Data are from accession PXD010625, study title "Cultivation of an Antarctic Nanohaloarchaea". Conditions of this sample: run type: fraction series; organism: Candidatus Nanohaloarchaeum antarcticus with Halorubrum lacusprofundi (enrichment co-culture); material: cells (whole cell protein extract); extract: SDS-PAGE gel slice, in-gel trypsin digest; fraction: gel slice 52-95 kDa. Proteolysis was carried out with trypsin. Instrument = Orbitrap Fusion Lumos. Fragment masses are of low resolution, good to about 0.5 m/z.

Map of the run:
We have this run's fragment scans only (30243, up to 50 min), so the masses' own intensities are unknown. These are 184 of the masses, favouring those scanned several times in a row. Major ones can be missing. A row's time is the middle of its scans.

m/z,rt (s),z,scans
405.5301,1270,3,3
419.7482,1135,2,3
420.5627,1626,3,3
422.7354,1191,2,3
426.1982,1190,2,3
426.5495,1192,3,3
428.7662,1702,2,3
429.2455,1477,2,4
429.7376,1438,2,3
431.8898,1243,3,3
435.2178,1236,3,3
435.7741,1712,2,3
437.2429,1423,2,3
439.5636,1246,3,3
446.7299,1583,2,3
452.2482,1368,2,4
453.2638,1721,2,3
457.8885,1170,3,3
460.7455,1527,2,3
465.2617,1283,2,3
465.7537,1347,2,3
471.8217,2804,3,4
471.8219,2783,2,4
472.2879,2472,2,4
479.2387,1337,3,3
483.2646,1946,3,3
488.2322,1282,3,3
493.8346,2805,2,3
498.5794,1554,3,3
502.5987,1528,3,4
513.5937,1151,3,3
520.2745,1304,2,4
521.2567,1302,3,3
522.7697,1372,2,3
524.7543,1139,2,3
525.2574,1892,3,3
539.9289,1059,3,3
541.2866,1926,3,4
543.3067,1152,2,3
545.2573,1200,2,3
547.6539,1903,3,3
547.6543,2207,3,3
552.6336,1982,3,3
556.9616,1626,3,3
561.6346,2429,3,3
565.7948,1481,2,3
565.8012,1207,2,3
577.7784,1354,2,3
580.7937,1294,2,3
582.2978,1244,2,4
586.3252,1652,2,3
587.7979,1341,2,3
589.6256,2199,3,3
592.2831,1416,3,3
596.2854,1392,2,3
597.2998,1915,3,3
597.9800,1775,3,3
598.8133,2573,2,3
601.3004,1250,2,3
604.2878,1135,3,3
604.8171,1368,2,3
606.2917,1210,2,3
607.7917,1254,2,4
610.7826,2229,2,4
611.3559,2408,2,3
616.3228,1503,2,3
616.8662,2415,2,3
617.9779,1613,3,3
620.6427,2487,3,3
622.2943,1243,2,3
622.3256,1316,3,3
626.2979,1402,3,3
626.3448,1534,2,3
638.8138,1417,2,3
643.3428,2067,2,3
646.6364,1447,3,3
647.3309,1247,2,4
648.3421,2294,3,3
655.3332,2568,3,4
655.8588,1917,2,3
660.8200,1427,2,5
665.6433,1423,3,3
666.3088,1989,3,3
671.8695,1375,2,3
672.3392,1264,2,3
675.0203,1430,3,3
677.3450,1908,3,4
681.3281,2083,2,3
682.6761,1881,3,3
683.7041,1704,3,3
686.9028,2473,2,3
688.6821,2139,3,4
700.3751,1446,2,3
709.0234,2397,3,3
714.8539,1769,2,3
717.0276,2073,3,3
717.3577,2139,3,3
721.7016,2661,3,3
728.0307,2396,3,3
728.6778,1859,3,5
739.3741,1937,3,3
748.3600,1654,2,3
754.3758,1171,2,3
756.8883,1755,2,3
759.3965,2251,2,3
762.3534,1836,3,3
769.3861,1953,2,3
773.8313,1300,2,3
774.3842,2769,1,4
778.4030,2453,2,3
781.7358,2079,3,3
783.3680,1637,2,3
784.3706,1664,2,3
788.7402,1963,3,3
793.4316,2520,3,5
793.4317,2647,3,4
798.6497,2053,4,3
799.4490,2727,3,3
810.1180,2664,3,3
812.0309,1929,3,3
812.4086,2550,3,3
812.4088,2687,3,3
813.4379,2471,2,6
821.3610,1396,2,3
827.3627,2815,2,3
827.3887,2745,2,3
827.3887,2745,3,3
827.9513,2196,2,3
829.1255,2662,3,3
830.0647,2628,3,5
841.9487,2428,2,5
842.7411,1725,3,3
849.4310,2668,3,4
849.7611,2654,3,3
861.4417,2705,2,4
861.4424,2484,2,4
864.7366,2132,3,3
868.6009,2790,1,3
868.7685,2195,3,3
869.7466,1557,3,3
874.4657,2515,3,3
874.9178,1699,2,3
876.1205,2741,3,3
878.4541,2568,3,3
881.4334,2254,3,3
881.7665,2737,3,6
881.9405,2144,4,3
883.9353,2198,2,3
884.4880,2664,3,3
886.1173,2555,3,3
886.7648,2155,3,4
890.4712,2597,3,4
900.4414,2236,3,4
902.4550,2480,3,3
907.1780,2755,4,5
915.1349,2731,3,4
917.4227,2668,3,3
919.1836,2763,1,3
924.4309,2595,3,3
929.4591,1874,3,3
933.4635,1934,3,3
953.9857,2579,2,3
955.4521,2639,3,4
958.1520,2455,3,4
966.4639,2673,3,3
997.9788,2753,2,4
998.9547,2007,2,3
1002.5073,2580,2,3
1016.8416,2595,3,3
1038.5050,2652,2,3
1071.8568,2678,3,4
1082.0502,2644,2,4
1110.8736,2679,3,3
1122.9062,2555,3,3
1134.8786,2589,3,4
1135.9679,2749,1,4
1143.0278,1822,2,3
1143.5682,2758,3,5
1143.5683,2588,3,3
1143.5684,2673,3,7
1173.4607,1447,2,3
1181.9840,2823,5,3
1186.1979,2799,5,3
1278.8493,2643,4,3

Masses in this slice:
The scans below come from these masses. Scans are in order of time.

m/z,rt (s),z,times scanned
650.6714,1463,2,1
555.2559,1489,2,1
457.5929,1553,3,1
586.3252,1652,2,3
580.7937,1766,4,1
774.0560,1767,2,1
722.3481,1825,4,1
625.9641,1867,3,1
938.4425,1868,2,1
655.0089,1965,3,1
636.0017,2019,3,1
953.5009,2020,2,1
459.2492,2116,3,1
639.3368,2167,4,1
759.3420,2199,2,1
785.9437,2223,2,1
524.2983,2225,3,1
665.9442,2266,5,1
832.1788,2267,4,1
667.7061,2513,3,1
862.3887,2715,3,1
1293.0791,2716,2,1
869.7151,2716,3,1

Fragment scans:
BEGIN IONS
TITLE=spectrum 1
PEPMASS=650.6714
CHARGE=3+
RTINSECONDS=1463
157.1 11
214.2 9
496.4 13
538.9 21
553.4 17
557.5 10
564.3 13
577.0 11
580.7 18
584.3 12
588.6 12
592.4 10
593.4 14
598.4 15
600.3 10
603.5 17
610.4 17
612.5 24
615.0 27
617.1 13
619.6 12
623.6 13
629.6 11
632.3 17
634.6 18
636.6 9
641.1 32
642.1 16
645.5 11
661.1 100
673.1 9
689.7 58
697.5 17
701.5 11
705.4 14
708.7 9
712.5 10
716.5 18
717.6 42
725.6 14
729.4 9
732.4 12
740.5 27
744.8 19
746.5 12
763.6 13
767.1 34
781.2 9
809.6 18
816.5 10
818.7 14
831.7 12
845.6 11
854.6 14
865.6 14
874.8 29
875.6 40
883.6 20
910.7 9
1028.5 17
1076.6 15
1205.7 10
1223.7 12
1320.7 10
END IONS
Candidate peptides: not identified

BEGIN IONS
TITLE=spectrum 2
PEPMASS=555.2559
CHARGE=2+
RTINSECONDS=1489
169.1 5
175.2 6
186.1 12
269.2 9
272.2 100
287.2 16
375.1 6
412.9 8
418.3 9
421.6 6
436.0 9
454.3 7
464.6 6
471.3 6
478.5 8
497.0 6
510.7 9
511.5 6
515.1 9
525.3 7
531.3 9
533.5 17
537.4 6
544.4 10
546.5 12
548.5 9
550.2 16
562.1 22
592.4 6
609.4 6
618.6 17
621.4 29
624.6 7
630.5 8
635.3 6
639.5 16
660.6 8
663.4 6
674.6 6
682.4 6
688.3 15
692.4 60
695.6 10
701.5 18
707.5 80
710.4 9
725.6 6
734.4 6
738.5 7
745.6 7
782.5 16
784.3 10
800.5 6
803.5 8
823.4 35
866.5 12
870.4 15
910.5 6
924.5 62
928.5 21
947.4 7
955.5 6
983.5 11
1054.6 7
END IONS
Candidate peptides:
* GQTMAAYDPR (confident, 99%)
Fragment annotation: 169.1 -> b2-NH3 | 175.2 -> y1 | 186.1 -> b2 | 269.2 -> b3-H2O | 272.2 -> y2 | 287.2 -> b3 | 418.3 -> b4 | 471.3 -> b5-H2O | 546.5 -> prec-H2O++ | 550.2 -> y4 | 621.4 -> y5 | 692.4 -> y6 | 823.4 -> y7 | 924.5 -> y8

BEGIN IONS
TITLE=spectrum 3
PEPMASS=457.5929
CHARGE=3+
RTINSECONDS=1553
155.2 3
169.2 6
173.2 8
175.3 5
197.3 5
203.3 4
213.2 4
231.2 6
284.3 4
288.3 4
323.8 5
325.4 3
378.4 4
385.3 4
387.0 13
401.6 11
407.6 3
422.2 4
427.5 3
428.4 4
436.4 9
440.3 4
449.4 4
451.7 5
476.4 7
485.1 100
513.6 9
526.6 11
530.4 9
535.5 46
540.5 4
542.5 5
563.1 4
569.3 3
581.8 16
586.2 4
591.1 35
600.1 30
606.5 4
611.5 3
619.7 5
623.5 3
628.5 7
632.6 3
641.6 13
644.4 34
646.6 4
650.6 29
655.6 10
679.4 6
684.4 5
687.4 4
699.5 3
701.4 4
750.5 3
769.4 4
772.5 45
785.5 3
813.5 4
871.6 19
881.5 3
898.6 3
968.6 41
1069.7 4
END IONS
Candidate peptides:
* ATETPVKNELIR (confident, 99%)
Fragment annotation: 155.2 -> b2-H2O | 173.2 -> b2 | 175.3 -> y1 | 288.3 -> y2 | 387.0 -> y6++ | 436.4 -> y7++ | 485.1 -> y8++ | 526.6 -> y9-H2O++ | 530.4 -> y4 | 535.5 -> y9++ | 542.5 -> b10++ | 591.1 -> y10-H2O++ | 600.1 -> y10++ | 641.6 -> y11-H2O++ | 644.4 -> y5 | 650.6 -> y11++ | 772.5 -> y6 | 871.6 -> y7 | 968.6 -> y8 | 1069.7 -> y9

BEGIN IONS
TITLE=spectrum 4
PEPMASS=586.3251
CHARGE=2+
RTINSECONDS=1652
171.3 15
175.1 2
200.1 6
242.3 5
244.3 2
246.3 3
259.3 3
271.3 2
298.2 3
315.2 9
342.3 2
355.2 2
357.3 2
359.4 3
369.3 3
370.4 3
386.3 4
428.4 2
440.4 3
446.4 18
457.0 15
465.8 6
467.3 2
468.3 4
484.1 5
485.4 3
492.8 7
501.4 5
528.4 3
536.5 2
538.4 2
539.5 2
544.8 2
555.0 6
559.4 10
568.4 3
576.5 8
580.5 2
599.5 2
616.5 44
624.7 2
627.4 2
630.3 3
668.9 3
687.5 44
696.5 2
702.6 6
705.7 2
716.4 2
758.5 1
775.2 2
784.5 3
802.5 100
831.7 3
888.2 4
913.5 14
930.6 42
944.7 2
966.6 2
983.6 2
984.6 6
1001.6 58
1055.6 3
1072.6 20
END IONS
Candidate peptides:
* VAAQDAGLSIAR (confident, 99%)
Fragment annotation: 171.3 -> b2 | 242.3 -> b3 | 246.3 -> y2 | 359.4 -> y3 | 428.4 -> y4-H2O | 446.4 -> y4 | 457.0 -> y9-H2O++ | 465.8 -> y9++ | 467.3 -> b5-H2O | 468.3 -> b5-NH3 | 485.4 -> b5 | 501.4 -> y10++ | 538.4 -> b6-H2O | 559.4 -> y5 | 616.5 -> y6 | 687.5 -> y7 | 784.5 -> y8-H2O | 802.5 -> y8 | 913.5 -> y9-NH3 | 930.6 -> y9 | 983.6 -> y10-H2O | 984.6 -> y10-NH3 | 1001.6 -> y10 | 1055.6 -> y11-NH3 | 1072.6 -> y11

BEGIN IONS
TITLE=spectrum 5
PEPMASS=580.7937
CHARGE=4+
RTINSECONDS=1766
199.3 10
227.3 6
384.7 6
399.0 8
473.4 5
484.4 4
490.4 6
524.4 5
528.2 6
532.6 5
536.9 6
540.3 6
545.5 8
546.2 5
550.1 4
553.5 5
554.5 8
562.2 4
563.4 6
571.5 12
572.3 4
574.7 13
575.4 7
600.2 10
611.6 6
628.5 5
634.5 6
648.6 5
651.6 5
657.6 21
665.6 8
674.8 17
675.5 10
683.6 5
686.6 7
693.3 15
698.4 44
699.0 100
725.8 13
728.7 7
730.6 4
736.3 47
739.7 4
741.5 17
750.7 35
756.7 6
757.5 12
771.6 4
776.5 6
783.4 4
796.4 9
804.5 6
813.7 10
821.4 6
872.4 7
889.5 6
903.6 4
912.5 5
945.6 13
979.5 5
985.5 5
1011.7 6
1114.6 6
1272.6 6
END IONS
Candidate peptides:
* ILAGEIDRDDLESAKLDAC[Carbamidomethyl]SK as its M+1 isotope (confident, 99%)
Fragment annotation: 199.3 -> a2 | 227.3 -> b2 | 484.4 -> b5 | 490.4 -> y9++ | 550.1 -> b10++ | 562.2 -> y5-H2O | 674.8 -> y18+++ | 693.3 -> y6 | 698.4 -> y19+++ | 736.3 -> y20+++ | 813.7 -> b15++ | 821.4 -> y7 | 979.5 -> y9 | 1011.7 -> y18++

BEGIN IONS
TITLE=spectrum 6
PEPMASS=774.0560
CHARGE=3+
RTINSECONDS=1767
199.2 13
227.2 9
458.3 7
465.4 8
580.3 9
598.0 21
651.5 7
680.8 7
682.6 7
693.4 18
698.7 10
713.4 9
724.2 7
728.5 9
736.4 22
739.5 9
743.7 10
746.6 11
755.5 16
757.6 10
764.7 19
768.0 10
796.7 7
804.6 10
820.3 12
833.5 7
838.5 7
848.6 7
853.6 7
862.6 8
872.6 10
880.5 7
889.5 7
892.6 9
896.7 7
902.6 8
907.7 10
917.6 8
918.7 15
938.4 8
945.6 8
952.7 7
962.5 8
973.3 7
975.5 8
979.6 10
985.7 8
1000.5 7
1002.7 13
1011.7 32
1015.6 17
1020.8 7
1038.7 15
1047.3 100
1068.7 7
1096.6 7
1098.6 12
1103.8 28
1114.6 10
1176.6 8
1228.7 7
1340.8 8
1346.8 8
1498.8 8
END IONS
Candidate peptides:
* ILAGEIDRDDLESAKLDAC[Carbamidomethyl]SK as its M+1 isotope (confident, 99%)
Fragment annotation: 199.2 -> a2 | 227.2 -> b2 | 465.4 -> y4 | 580.3 -> y5 | 693.4 -> y6 | 698.7 -> y19+++ | 736.4 -> y20+++ | 768.0 -> prec-H2O+++ | 804.6 -> y14++ | 892.6 -> y8 | 918.7 -> y16++ | 962.5 -> y9-NH3 | 979.6 -> y9 | 1002.7 -> y18-H2O++ | 1011.7 -> y18++ | 1047.3 -> y19++ | 1098.6 -> b10 | 1103.8 -> y20++ | 1340.8 -> b12 | 1498.8 -> b14

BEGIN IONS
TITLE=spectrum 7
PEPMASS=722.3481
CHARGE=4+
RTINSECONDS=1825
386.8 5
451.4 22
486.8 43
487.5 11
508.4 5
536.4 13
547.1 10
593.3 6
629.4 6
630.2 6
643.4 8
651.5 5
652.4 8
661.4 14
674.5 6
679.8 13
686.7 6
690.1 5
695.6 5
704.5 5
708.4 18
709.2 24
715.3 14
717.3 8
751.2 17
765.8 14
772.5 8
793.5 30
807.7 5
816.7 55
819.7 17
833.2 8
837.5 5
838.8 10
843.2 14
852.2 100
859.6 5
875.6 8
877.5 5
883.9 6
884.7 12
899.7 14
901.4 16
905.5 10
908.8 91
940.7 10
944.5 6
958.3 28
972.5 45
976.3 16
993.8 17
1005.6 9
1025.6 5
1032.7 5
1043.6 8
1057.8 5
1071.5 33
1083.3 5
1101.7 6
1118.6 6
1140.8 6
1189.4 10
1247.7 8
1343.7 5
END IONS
Candidate peptides:
* RHYADEEAVLATDGTRYTYAELGER (confident, 99%)
Fragment annotation: 386.8 -> b6++ | 451.4 -> b7++ | 486.8 -> b8++ | 536.4 -> b9++ | 629.4 -> y10++ | 643.4 -> b5 | 674.5 -> y6 | 679.8 -> y11++ | 708.4 -> y12++ | 765.8 -> y13++ | 772.5 -> b6 | 816.7 -> y14++ | 837.5 -> y7 | 843.2 -> y15-H2O++ or b22+++ | 852.2 -> y15++ | 884.7 -> b16-H2O++ | 901.4 -> b7 | 908.8 -> y16++ | 944.5 -> a8 | 958.3 -> y17++ | 972.5 -> b8 | 993.8 -> y18++ | 1025.6 -> b18++ | 1043.6 -> a9 | 1071.5 -> b9 | 1101.7 -> y9

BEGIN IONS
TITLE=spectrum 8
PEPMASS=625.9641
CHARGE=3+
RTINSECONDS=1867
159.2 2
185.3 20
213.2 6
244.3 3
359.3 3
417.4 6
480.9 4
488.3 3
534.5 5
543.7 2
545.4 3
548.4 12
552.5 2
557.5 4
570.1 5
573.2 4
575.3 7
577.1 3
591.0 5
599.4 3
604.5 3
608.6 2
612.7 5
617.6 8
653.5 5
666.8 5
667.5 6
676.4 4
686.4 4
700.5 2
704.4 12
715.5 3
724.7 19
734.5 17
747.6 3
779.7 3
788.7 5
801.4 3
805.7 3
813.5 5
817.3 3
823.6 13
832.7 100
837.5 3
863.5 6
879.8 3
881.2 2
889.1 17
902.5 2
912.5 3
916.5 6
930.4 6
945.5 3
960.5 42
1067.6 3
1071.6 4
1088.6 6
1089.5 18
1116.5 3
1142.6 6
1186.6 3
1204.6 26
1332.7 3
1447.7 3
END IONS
Candidate peptides:
* VISEDKDEPEWMLER (confident, 99%)
Fragment annotation: 159.2 -> W immonium | 185.3 -> a2 | 213.2 -> b2 | 417.4 -> y3 | 480.9 -> y7++ | 545.4 -> y8++ | 548.4 -> y4 | 666.8 -> y10++ | 724.7 -> y11++ | 734.5 -> y5 | 823.6 -> y13-H2O++ | 832.7 -> y13++ | 863.5 -> y6 | 889.1 -> y14++ | 916.5 -> b8 | 960.5 -> y7 | 1071.6 -> y8-H2O | 1089.5 -> y8 | 1142.6 -> b10 | 1186.6 -> y9-H2O | 1204.6 -> y9 | 1332.7 -> y10 | 1447.7 -> y11

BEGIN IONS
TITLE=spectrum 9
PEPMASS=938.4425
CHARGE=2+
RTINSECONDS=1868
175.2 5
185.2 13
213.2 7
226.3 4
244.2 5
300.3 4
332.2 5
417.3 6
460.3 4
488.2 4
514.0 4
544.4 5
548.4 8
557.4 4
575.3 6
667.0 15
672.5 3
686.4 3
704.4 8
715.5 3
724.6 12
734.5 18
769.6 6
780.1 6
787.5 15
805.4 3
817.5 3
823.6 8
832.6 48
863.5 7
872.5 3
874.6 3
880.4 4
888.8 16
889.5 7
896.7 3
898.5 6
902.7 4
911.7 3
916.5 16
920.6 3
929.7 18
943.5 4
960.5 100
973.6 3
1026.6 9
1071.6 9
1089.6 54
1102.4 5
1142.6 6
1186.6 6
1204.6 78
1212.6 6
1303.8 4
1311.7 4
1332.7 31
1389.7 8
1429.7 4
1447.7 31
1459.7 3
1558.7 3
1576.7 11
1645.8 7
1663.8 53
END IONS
The same neutral mass as scan 8, in a different charge state and at about the same time. The peaks in common include scan 8's y8, y9, y10, y10++, y11, y11++, y13++ and y14++.
Candidate peptides:
* VISEDKDEPEWMLER (confident, 99%)
Fragment annotation: 175.2 -> y1 | 185.2 -> a2 | 213.2 -> b2 | 300.3 -> b3 | 417.3 -> y3 | 544.4 -> b5 | 548.4 -> y4 | 667.0 -> y10++ | 672.5 -> b6 | 724.6 -> y11++ | 734.5 -> y5 | 769.6 -> b7-H2O | 787.5 -> b7 | 832.6 -> y13++ | 863.5 -> y6 | 888.8 -> y14++ | 898.5 -> b8-H2O | 916.5 -> b8 | 929.7 -> prec-H2O++ | 943.5 -> y7-NH3 | 960.5 -> y7 | 1071.6 -> y8-H2O | 1089.6 -> y8 | 1142.6 -> b10 | 1186.6 -> y9-H2O | 1204.6 -> y9 | 1311.7 -> b11-NH3 | 1332.7 -> y10 | 1429.7 -> y11-H2O | 1447.7 -> y11 | 1459.7 -> b12 | 1558.7 -> y12-H2O | 1576.7 -> y12 | 1645.8 -> y13-H2O | 1663.8 -> y13

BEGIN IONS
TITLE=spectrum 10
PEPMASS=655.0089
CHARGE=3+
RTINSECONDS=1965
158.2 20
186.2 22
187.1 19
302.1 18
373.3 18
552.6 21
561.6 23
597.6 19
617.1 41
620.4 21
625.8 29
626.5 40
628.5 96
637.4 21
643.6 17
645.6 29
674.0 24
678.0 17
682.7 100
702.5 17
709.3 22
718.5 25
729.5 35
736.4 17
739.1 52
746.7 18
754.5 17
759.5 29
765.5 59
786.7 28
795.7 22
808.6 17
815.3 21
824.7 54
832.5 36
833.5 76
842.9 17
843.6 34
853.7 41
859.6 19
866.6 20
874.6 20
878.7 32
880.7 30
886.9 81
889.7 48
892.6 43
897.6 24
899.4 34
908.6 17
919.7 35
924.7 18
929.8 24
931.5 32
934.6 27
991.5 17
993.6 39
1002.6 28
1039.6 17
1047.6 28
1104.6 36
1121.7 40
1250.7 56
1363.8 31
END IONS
Candidate peptides:
* NAED[Carbamidomethyl]LLEQDIHPTAVIK (likely, 65%)
* NAE[Carbamidomethyl]DLLEQDIHPTAVIK (unlikely, 10%)
Positional isomers that this scan does not fully resolve.
Fragment annotation (first sequence): 158.2 -> a2 | 186.2 -> b2 | 561.6 -> y10++ | 625.8 -> y11++ | 628.5 -> y6 | 682.7 -> y12++ | 739.1 -> y13++ | 765.5 -> y7 | 843.6 -> b15-H2O++ | 878.7 -> y8 | 889.7 -> y15++ | 993.6 -> y9 | 1121.7 -> y10 | 1250.7 -> y11 | 1363.8 -> y12

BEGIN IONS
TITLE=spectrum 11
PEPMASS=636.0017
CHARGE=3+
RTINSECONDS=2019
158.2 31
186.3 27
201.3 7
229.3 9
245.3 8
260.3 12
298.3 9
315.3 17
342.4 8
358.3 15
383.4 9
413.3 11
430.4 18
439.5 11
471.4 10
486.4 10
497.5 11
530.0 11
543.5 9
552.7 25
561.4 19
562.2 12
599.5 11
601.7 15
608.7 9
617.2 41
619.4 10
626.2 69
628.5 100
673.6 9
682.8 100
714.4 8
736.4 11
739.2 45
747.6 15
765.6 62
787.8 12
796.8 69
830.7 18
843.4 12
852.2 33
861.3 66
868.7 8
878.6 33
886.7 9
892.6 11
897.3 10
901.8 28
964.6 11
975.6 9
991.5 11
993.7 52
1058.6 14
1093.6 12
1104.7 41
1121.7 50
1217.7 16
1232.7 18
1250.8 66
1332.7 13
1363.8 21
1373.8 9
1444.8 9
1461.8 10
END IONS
Candidate peptides:
* NAEDLLEQDIHPTAVIK (confident, 99%)
Fragment annotation: 158.2 -> a2 | 186.3 -> b2 | 260.3 -> y2 | 298.3 -> b3-NH3 | 315.3 -> b3 | 342.4 -> y3-NH3 | 383.4 -> y7++ | 413.3 -> b4-NH3 or y4-NH3 | 430.4 -> y4 | 497.5 -> y9++ | 561.4 -> y10++ | 626.2 -> y11++ | 628.5 -> y6 | 673.6 -> y12-H2O++ | 682.8 -> y12++ | 739.2 -> y13++ or b13++ | 747.6 -> y7-H2O | 765.6 -> y7 | 787.8 -> y14-H2O++ | 796.8 -> y14++ | 861.3 -> y15++ | 878.6 -> y8 | 975.6 -> y9-H2O | 993.7 -> y9 | 1121.7 -> y10 | 1232.7 -> y11-H2O | 1250.8 -> y11 | 1363.8 -> y12

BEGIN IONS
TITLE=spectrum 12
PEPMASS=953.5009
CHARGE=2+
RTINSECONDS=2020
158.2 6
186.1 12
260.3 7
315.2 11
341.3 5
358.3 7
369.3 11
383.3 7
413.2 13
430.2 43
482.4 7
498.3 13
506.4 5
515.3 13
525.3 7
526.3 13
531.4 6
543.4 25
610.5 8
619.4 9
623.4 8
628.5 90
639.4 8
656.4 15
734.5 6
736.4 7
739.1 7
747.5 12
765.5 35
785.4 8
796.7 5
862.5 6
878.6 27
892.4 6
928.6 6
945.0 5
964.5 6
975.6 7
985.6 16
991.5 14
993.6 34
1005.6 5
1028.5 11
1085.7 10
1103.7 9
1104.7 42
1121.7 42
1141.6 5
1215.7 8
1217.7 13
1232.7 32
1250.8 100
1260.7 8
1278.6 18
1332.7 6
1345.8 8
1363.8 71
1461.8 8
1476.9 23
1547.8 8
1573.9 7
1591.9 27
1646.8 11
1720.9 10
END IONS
The same neutral mass as scan 11, at another charge and at about the same time. Recurring here: that scan's y6, y7, y8, y9, y10, y11, y12 and y14++.
Candidate peptides:
* NAEDLLEQDIHPTAVIK (confident, 99%)
Fragment annotation: 158.2 -> a2 | 186.1 -> b2 | 260.3 -> y2 | 315.2 -> b3 | 341.3 -> y3-H2O | 413.2 -> b4-NH3 | 430.2 -> b4 | 515.3 -> a5 | 525.3 -> b5-H2O | 526.3 -> b5-NH3 | 531.4 -> y5 | 543.4 -> b5 | 610.5 -> y6-H2O | 628.5 -> y6 | 639.4 -> b6-NH3 | 656.4 -> b6 | 747.5 -> y7-H2O | 765.5 -> y7 | 785.4 -> b7 | 796.7 -> y14++ | 878.6 -> y8 | 975.6 -> y9-H2O | 993.6 -> y9 | 1028.5 -> b9 | 1103.7 -> y10-H2O | 1104.7 -> y10-NH3 | 1121.7 -> y10 | 1141.6 -> b10 | 1232.7 -> y11-H2O | 1250.8 -> y11 | 1260.7 -> b11-H2O | 1278.6 -> b11 | 1345.8 -> y12-H2O | 1363.8 -> y12 | 1476.9 -> y13 | 1547.8 -> b14 | 1573.9 -> y14-H2O | 1591.9 -> y14 | 1646.8 -> b15 | 1720.9 -> y15

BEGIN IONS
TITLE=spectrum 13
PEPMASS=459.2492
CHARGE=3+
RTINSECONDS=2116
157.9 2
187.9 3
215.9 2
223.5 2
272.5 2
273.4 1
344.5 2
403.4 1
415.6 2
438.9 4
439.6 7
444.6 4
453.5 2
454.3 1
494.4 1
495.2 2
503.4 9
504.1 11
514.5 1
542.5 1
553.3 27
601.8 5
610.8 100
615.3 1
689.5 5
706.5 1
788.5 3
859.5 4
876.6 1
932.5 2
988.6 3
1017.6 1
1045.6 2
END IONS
Candidate peptides:
* GVDVEAVFDRIR (confident, 98%)
Fragment annotation: 438.9 -> y7++ | 444.6 -> y3 | 503.4 -> y8++ | 553.3 -> y9++ | 610.8 -> y10++ | 689.5 -> y5-NH3 | 788.5 -> y6-NH3

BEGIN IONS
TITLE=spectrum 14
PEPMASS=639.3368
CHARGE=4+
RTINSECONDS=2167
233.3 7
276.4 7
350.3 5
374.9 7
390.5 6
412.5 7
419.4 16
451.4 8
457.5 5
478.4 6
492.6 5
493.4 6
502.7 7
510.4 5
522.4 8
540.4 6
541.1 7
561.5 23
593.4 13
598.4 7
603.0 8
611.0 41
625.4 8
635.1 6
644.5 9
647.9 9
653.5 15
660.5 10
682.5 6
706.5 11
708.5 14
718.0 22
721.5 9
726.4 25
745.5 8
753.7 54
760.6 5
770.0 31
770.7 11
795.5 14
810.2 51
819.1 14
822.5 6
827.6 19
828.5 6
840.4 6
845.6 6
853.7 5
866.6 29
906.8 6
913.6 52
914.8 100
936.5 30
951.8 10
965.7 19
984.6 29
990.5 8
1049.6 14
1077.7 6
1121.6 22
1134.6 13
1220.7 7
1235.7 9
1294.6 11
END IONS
Candidate peptides: no confident match

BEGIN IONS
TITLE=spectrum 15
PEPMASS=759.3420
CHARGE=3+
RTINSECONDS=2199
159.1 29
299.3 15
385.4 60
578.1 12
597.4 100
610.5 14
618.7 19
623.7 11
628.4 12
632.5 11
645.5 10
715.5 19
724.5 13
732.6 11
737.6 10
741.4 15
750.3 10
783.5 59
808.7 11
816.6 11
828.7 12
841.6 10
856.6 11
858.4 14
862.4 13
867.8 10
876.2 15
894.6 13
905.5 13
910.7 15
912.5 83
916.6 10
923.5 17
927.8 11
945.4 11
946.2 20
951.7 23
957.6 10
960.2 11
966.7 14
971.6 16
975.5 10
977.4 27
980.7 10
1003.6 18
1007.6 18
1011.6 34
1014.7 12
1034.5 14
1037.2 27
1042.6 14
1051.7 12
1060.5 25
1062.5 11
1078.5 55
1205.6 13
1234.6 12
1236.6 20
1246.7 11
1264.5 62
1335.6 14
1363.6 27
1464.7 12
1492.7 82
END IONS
Candidate peptides:
* AMSGERDDDTWVEWPDPLR as its M+1 isotope (confident, 99%)
Fragment annotation: 159.1 -> W immonium | 299.3 -> y5++ | 385.4 -> y3 | 597.4 -> y5 | 783.5 -> y6 | 862.4 -> b8 | 894.6 -> y7-H2O | 912.5 -> y7 | 946.2 -> b16++ | 977.4 -> b9 | 1011.6 -> y8 | 1037.2 -> y17++ | 1060.5 -> b10-H2O | 1078.5 -> b10 | 1264.5 -> b11 | 1363.6 -> b12 | 1492.7 -> b13

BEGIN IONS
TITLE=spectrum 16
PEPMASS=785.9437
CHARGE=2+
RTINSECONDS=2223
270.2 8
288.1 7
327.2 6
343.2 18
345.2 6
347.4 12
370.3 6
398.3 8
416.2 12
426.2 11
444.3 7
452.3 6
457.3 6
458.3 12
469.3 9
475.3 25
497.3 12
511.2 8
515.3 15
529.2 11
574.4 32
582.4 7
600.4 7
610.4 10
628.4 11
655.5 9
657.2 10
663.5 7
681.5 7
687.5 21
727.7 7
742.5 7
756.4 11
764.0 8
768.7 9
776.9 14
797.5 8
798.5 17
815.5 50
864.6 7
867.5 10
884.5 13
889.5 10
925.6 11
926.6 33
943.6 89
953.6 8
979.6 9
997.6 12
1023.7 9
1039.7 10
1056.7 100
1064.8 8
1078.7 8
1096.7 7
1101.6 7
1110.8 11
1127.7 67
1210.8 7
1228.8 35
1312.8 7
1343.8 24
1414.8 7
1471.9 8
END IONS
Candidate peptides:
* VGADTALQQIVQTVK (confident, 99%)
Fragment annotation: 343.2 -> b4 | 347.4 -> y3 | 416.2 -> a5 | 426.2 -> b5-H2O | 444.3 -> b5 | 457.3 -> y4-H2O | 458.3 -> y4-NH3 | 475.3 -> y4 | 497.3 -> b6-H2O | 515.3 -> b6 | 574.4 -> y5 | 600.4 -> a7 | 610.4 -> b7-H2O | 628.4 -> b7 | 687.5 -> y6 | 727.7 -> y14-H2O++ | 756.4 -> b8 | 776.9 -> prec-H2O++ | 797.5 -> y7-H2O | 798.5 -> y7-NH3 | 815.5 -> y7 | 867.5 -> b9-NH3 | 884.5 -> b9 | 925.6 -> y8-H2O | 926.6 -> y8-NH3 | 943.6 -> y8 | 979.6 -> b10-H2O | 997.6 -> b10 | 1039.7 -> y9-NH3 | 1056.7 -> y9 | 1078.7 -> b11-H2O | 1096.7 -> b11 | 1110.8 -> y10-NH3 | 1127.7 -> y10 | 1210.8 -> y11-H2O | 1228.8 -> y11 | 1343.8 -> y12 | 1414.8 -> y13 | 1471.9 -> y14

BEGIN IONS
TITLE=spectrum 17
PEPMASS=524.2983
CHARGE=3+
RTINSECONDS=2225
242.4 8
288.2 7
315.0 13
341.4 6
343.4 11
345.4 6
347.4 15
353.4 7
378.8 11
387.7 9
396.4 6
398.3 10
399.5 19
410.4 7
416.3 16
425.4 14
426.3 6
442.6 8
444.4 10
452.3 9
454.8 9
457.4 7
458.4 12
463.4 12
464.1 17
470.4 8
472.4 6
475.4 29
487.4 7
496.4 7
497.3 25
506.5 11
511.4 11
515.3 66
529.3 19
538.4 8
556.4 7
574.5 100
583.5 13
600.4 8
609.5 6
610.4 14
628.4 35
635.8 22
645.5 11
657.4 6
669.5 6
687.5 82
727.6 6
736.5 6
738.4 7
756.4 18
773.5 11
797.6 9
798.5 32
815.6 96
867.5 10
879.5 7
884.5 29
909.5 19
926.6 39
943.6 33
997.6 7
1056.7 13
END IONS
Same neutral mass as scan 16, at another charge and at about the same time. Shared peaks include that scan's b10, y3, y4, y5, y6, y7, y8 and y9.
Candidate peptides:
* VGADTALQQIVQTVK (confident, 99%)
Fragment annotation: 315.0 -> b7++ | 343.4 -> b4 | 347.4 -> y3 | 378.8 -> b8++ | 399.5 -> y7-H2O++ | 444.4 -> b5 | 457.4 -> y4-H2O | 458.4 -> y4-NH3 | 463.4 -> y8-H2O++ | 472.4 -> y8++ | 475.4 -> y4 | 487.4 -> a6 | 497.3 -> b6-H2O | 515.3 -> b6 | 529.3 -> y9++ | 556.4 -> y5-H2O | 574.5 -> y5 | 610.4 -> b7-H2O | 628.4 -> b7 | 669.5 -> y6-H2O | 687.5 -> y6 | 727.6 -> y14-H2O++ | 736.5 -> y14++ | 738.4 -> b8-H2O | 756.4 -> b8 | 797.6 -> y7-H2O | 798.5 -> y7-NH3 | 815.6 -> y7 | 867.5 -> b9-NH3 | 884.5 -> b9 | 926.6 -> y8-NH3 | 943.6 -> y8 | 997.6 -> b10 | 1056.7 -> y9

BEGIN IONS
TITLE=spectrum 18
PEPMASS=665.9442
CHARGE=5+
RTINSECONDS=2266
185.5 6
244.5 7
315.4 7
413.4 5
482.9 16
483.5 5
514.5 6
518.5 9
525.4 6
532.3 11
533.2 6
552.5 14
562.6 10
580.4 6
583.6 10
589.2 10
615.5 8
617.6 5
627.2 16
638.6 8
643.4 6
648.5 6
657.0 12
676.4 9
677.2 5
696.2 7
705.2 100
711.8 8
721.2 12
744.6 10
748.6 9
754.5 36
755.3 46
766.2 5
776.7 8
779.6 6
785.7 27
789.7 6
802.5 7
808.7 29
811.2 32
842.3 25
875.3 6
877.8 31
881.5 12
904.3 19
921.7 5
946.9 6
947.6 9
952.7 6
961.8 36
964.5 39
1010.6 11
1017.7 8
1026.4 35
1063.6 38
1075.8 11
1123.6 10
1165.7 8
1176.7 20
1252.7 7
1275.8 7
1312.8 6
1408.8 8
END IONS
Candidate peptides:
* IETHAPVTDVLVEDGEIVGVEIEHETGPGKR (confident, 99%)
Fragment annotation: 482.9 -> b9++ | 514.5 -> y5 | 532.3 -> b10++ | 552.5 -> b5 | 562.6 -> y10++ | 589.2 -> b11++ | 615.5 -> y6 | 627.2 -> y11++ | 638.6 -> b12++ | 676.4 -> y12++ | 705.2 -> y13++ | 744.6 -> y7 | 748.6 -> b7 | 754.5 -> y14++ | 755.3 -> y21+++ | 811.2 -> y15++ | 881.5 -> y8 | 904.3 -> y17++ | 952.7 -> y18-H2O++ | 961.8 -> y18++ | 964.5 -> b9 | 1010.6 -> y9 | 1026.4 -> y19++ | 1063.6 -> b10 | 1075.8 -> y20++ | 1123.6 -> y10 | 1176.7 -> b11 | 1252.7 -> y11 | 1275.8 -> b12 | 1408.8 -> y13

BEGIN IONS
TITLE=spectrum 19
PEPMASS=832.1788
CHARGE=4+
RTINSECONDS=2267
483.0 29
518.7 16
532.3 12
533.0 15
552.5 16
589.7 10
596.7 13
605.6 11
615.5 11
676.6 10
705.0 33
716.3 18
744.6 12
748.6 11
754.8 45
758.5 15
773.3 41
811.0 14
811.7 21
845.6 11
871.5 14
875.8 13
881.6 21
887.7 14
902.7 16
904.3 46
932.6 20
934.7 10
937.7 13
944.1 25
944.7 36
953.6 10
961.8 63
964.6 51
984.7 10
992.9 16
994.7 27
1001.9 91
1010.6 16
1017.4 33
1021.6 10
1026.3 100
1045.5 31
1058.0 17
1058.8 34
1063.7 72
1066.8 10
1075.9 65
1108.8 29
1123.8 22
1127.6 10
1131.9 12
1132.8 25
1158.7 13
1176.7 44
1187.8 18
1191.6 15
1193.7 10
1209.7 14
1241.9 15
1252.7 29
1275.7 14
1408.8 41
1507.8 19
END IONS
Same neutral mass as scan 18, at another charge and at about the same time. Shared peaks include that scan's y12++, y13, y13++, y15++, y17++, y18++, y19++ and y20++.
Candidate peptides:
* IETHAPVTDVLVEDGEIVGVEIEHETGPGKR (confident, 99%)
Fragment annotation: 483.0 -> b9++ | 532.3 -> b10++ | 552.5 -> b5 | 615.5 -> y6 | 676.6 -> y12++ | 705.0 -> y13++ | 744.6 -> y7 | 748.6 -> b7 | 811.0 -> y15++ | 875.8 -> y16++ | 881.6 -> y8 | 904.3 -> y17++ | 961.8 -> y18++ | 964.6 -> b9 | 1010.6 -> y9 | 1026.3 -> y19++ | 1063.7 -> b10 | 1066.8 -> y20-H2O++ | 1075.9 -> y20++ | 1123.8 -> y10 | 1158.7 -> b22++ or b11-H2O | 1176.7 -> b11 | 1252.7 -> y11 | 1275.7 -> b12 | 1408.8 -> y13 | 1507.8 -> y14

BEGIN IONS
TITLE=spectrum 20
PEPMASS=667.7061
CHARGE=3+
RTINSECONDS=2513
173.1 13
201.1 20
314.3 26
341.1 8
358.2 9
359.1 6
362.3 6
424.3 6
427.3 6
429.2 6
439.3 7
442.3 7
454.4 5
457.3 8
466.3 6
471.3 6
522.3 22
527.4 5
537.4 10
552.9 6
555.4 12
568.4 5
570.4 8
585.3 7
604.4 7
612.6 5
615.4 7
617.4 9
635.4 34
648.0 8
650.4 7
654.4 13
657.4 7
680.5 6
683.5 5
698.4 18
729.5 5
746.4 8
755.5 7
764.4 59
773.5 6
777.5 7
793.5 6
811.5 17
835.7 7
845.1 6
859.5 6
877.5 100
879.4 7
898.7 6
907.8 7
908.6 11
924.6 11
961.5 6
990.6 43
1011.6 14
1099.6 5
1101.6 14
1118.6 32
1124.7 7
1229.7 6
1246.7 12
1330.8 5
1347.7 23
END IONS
Candidate peptides:
* SLIIGAVTQQIIELC[Carbamidomethyl]QSK (confident, 99%)
Fragment annotation: 173.1 -> a2 | 201.1 -> b2 | 314.3 -> b3 | 362.3 -> y3 | 427.3 -> b4 | 439.3 -> y7++ | 442.3 -> b9++ | 466.3 -> b5-H2O | 522.3 -> y4 | 527.4 -> a6 | 537.4 -> b6-H2O | 555.4 -> b6 | 635.4 -> y5 | 654.4 -> b7 | 746.4 -> y6-H2O | 755.5 -> b8 | 764.4 -> y6 | 811.5 -> b15-H2O++ | 859.5 -> y7-H2O | 877.5 -> y7 | 990.6 -> y8 | 1011.6 -> b10 | 1101.6 -> y9-NH3 | 1118.6 -> y9 | 1124.7 -> b11 | 1229.7 -> y10-NH3 | 1246.7 -> y10 | 1347.7 -> y11

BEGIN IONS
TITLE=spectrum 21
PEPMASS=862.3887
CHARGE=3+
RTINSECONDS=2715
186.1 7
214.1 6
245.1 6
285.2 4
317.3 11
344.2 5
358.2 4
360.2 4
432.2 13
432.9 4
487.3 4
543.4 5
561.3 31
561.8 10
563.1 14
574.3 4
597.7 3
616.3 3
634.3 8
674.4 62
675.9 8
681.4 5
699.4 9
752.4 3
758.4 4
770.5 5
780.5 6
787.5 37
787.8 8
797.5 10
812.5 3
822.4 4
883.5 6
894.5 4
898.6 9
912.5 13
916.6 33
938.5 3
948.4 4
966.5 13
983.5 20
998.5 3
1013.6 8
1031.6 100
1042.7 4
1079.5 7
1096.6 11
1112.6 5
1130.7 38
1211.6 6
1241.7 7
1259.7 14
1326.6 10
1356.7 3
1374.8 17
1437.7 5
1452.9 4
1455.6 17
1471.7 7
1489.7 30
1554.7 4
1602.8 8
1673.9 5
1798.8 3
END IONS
Candidate peptides:
* NVASDFYDALDDEVDELLEDAAR (confident, 99%)
Fragment annotation: 186.1 -> a2 | 214.1 -> b2 | 285.2 -> b3 | 317.3 -> y3 | 432.2 -> y4 | 487.3 -> b5 | 543.4 -> y5-H2O | 561.3 -> y5 | 616.3 -> b6-H2O | 634.3 -> b6 | 674.4 -> y6 | 770.5 -> y7-NH3 | 780.5 -> b7-NH3 | 787.5 -> y7 | 797.5 -> b7 | 894.5 -> b8-H2O | 898.6 -> y8-H2O | 912.5 -> b8 | 916.6 -> y8 | 966.5 -> b9-NH3 | 983.5 -> b9 | 1031.6 -> y9 | 1079.5 -> b10-NH3 | 1096.6 -> b10 | 1112.6 -> y10-H2O | 1130.7 -> y10 | 1211.6 -> b11 | 1241.7 -> y11-H2O | 1259.7 -> y11 | 1326.6 -> b12 | 1356.7 -> y12-H2O | 1374.8 -> y12 | 1437.7 -> b13-H2O | 1455.6 -> b13 | 1471.7 -> y13-H2O | 1489.7 -> y13 | 1554.7 -> b14 | 1602.8 -> y14 | 1673.9 -> y15 | 1798.8 -> b16

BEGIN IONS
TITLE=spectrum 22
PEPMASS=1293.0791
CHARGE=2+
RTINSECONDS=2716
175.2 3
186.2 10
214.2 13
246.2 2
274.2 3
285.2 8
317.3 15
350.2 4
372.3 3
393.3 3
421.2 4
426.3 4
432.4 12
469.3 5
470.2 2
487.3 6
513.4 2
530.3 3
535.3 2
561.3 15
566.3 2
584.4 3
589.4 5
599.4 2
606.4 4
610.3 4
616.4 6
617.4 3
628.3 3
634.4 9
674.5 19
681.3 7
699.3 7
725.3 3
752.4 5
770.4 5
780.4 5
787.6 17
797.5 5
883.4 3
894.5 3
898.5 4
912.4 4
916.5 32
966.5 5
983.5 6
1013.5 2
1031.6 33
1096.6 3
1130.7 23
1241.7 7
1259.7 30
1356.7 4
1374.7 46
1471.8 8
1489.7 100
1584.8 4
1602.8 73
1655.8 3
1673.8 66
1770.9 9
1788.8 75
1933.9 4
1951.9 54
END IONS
Same neutral mass as scan 21, at another charge and at about the same time. The peaks in common include that scan's y8, y9, y10, y11, y12, y13, y14 and y15.
Candidate peptides:
* NVASDFYDALDDEVDELLEDAAR (confident, 99%)
Fragment annotation: 175.2 -> y1 | 186.2 -> a2 | 214.2 -> b2 | 246.2 -> y2 | 285.2 -> b3 | 317.3 -> y3 | 372.3 -> b4 | 432.4 -> y4 | 469.3 -> b5-H2O | 487.3 -> b5 | 561.3 -> y5 | 606.4 -> a6 | 616.4 -> b6-H2O | 634.4 -> b6 | 674.5 -> y6 | 770.4 -> y7-NH3 | 780.4 -> b7-NH3 | 787.6 -> y7 | 797.5 -> b7 | 894.5 -> b8-H2O | 898.5 -> y8-H2O | 912.4 -> b8 | 916.5 -> y8 | 966.5 -> b9-NH3 | 983.5 -> b9 | 1013.5 -> y9-H2O | 1031.6 -> y9 | 1096.6 -> b10 | 1130.7 -> y10 | 1241.7 -> y11-H2O | 1259.7 -> y11 | 1356.7 -> y12-H2O | 1374.7 -> y12 | 1471.8 -> y13-H2O | 1489.7 -> y13 | 1584.8 -> y14-H2O | 1602.8 -> y14 | 1655.8 -> y15-H2O | 1673.8 -> y15 | 1770.9 -> y16-H2O or a16 | 1788.8 -> y16 | 1933.9 -> y17-H2O | 1951.9 -> y17

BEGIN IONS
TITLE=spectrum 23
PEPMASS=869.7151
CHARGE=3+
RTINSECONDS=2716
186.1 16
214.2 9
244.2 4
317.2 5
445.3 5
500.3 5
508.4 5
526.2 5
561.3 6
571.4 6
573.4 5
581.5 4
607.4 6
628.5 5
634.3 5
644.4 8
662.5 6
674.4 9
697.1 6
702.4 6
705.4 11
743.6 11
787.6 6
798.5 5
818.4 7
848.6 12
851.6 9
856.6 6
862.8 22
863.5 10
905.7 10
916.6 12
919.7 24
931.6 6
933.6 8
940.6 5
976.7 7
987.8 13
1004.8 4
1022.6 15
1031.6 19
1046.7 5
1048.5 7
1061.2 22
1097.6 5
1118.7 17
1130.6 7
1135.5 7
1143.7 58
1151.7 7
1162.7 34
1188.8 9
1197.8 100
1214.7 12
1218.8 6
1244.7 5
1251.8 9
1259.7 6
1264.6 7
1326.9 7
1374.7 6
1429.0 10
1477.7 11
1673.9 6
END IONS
Relative to scan 21, this peptide measures about 21.98 Da heavier. Recurring here: scan 21's y6, y7, y8, y9, y10, y11, y12 and y15. Shifted by that mass: scan 21's b13 to 1477.7.
Candidate peptides:
* NVASDFYDALDDEVDELLEDAAR plus a sodium ion in place of a proton (+21.982 Da), site not determined (probable, 90%)
Fragment annotation: 186.1 -> a2 | 214.2 -> b2 | 317.2 -> y3 | 561.3 -> y5 | 634.3 -> b6 | 674.4 -> y6 | 787.6 -> y7 | 905.7 -> y16++ | 916.6 -> y8 | 987.8 -> y17++ | 1031.6 -> y9 | 1061.2 -> y18++ | 1118.7 -> y19++ | 1130.6 -> y10 | 1188.8 -> y21-H2O++ | 1197.8 -> y21++ | 1259.7 -> y11 | 1374.7 -> y12 | 1477.7 -> b13 | 1673.9 -> y15

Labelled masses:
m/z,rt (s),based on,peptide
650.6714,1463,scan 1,unlabelled
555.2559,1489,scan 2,GQTMAAYDPR
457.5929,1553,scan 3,ATETPVKNELIR
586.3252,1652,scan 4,VAAQDAGLSIAR
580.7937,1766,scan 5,ILAGEIDRDDLESAKLDAC[Carbamidomethyl]SK as its M+1 isotope
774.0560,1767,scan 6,ILAGEIDRDDLESAKLDAC[Carbamidomethyl]SK as its M+1 isotope
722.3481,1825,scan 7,RHYADEEAVLATDGTRYTYAELGER
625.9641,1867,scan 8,VISEDKDEPEWMLER
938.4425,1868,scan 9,VISEDKDEPEWMLER
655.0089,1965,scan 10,NAED[Carbamidomethyl]LLEQDIHPTAVIK (uncertain)
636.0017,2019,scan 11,NAEDLLEQDIHPTAVIK
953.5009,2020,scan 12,NAEDLLEQDIHPTAVIK
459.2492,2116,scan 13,GVDVEAVFDRIR
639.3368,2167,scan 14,unlabelled
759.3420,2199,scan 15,AMSGERDDDTWVEWPDPLR as its M+1 isotope
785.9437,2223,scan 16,VGADTALQQIVQTVK
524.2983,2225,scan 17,VGADTALQQIVQTVK
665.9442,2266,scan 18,IETHAPVTDVLVEDGEIVGVEIEHETGPGKR
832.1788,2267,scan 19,IETHAPVTDVLVEDGEIVGVEIEHETGPGKR
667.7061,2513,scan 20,SLIIGAVTQQIIELC[Carbamidomethyl]QSK
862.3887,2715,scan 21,NVASDFYDALDDEVDELLEDAAR
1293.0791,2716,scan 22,NVASDFYDALDDEVDELLEDAAR
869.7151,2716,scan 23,NVASDFYDALDDEVDELLEDAAR + a sodium ion in place of a proton (+21.982 Da) (site open)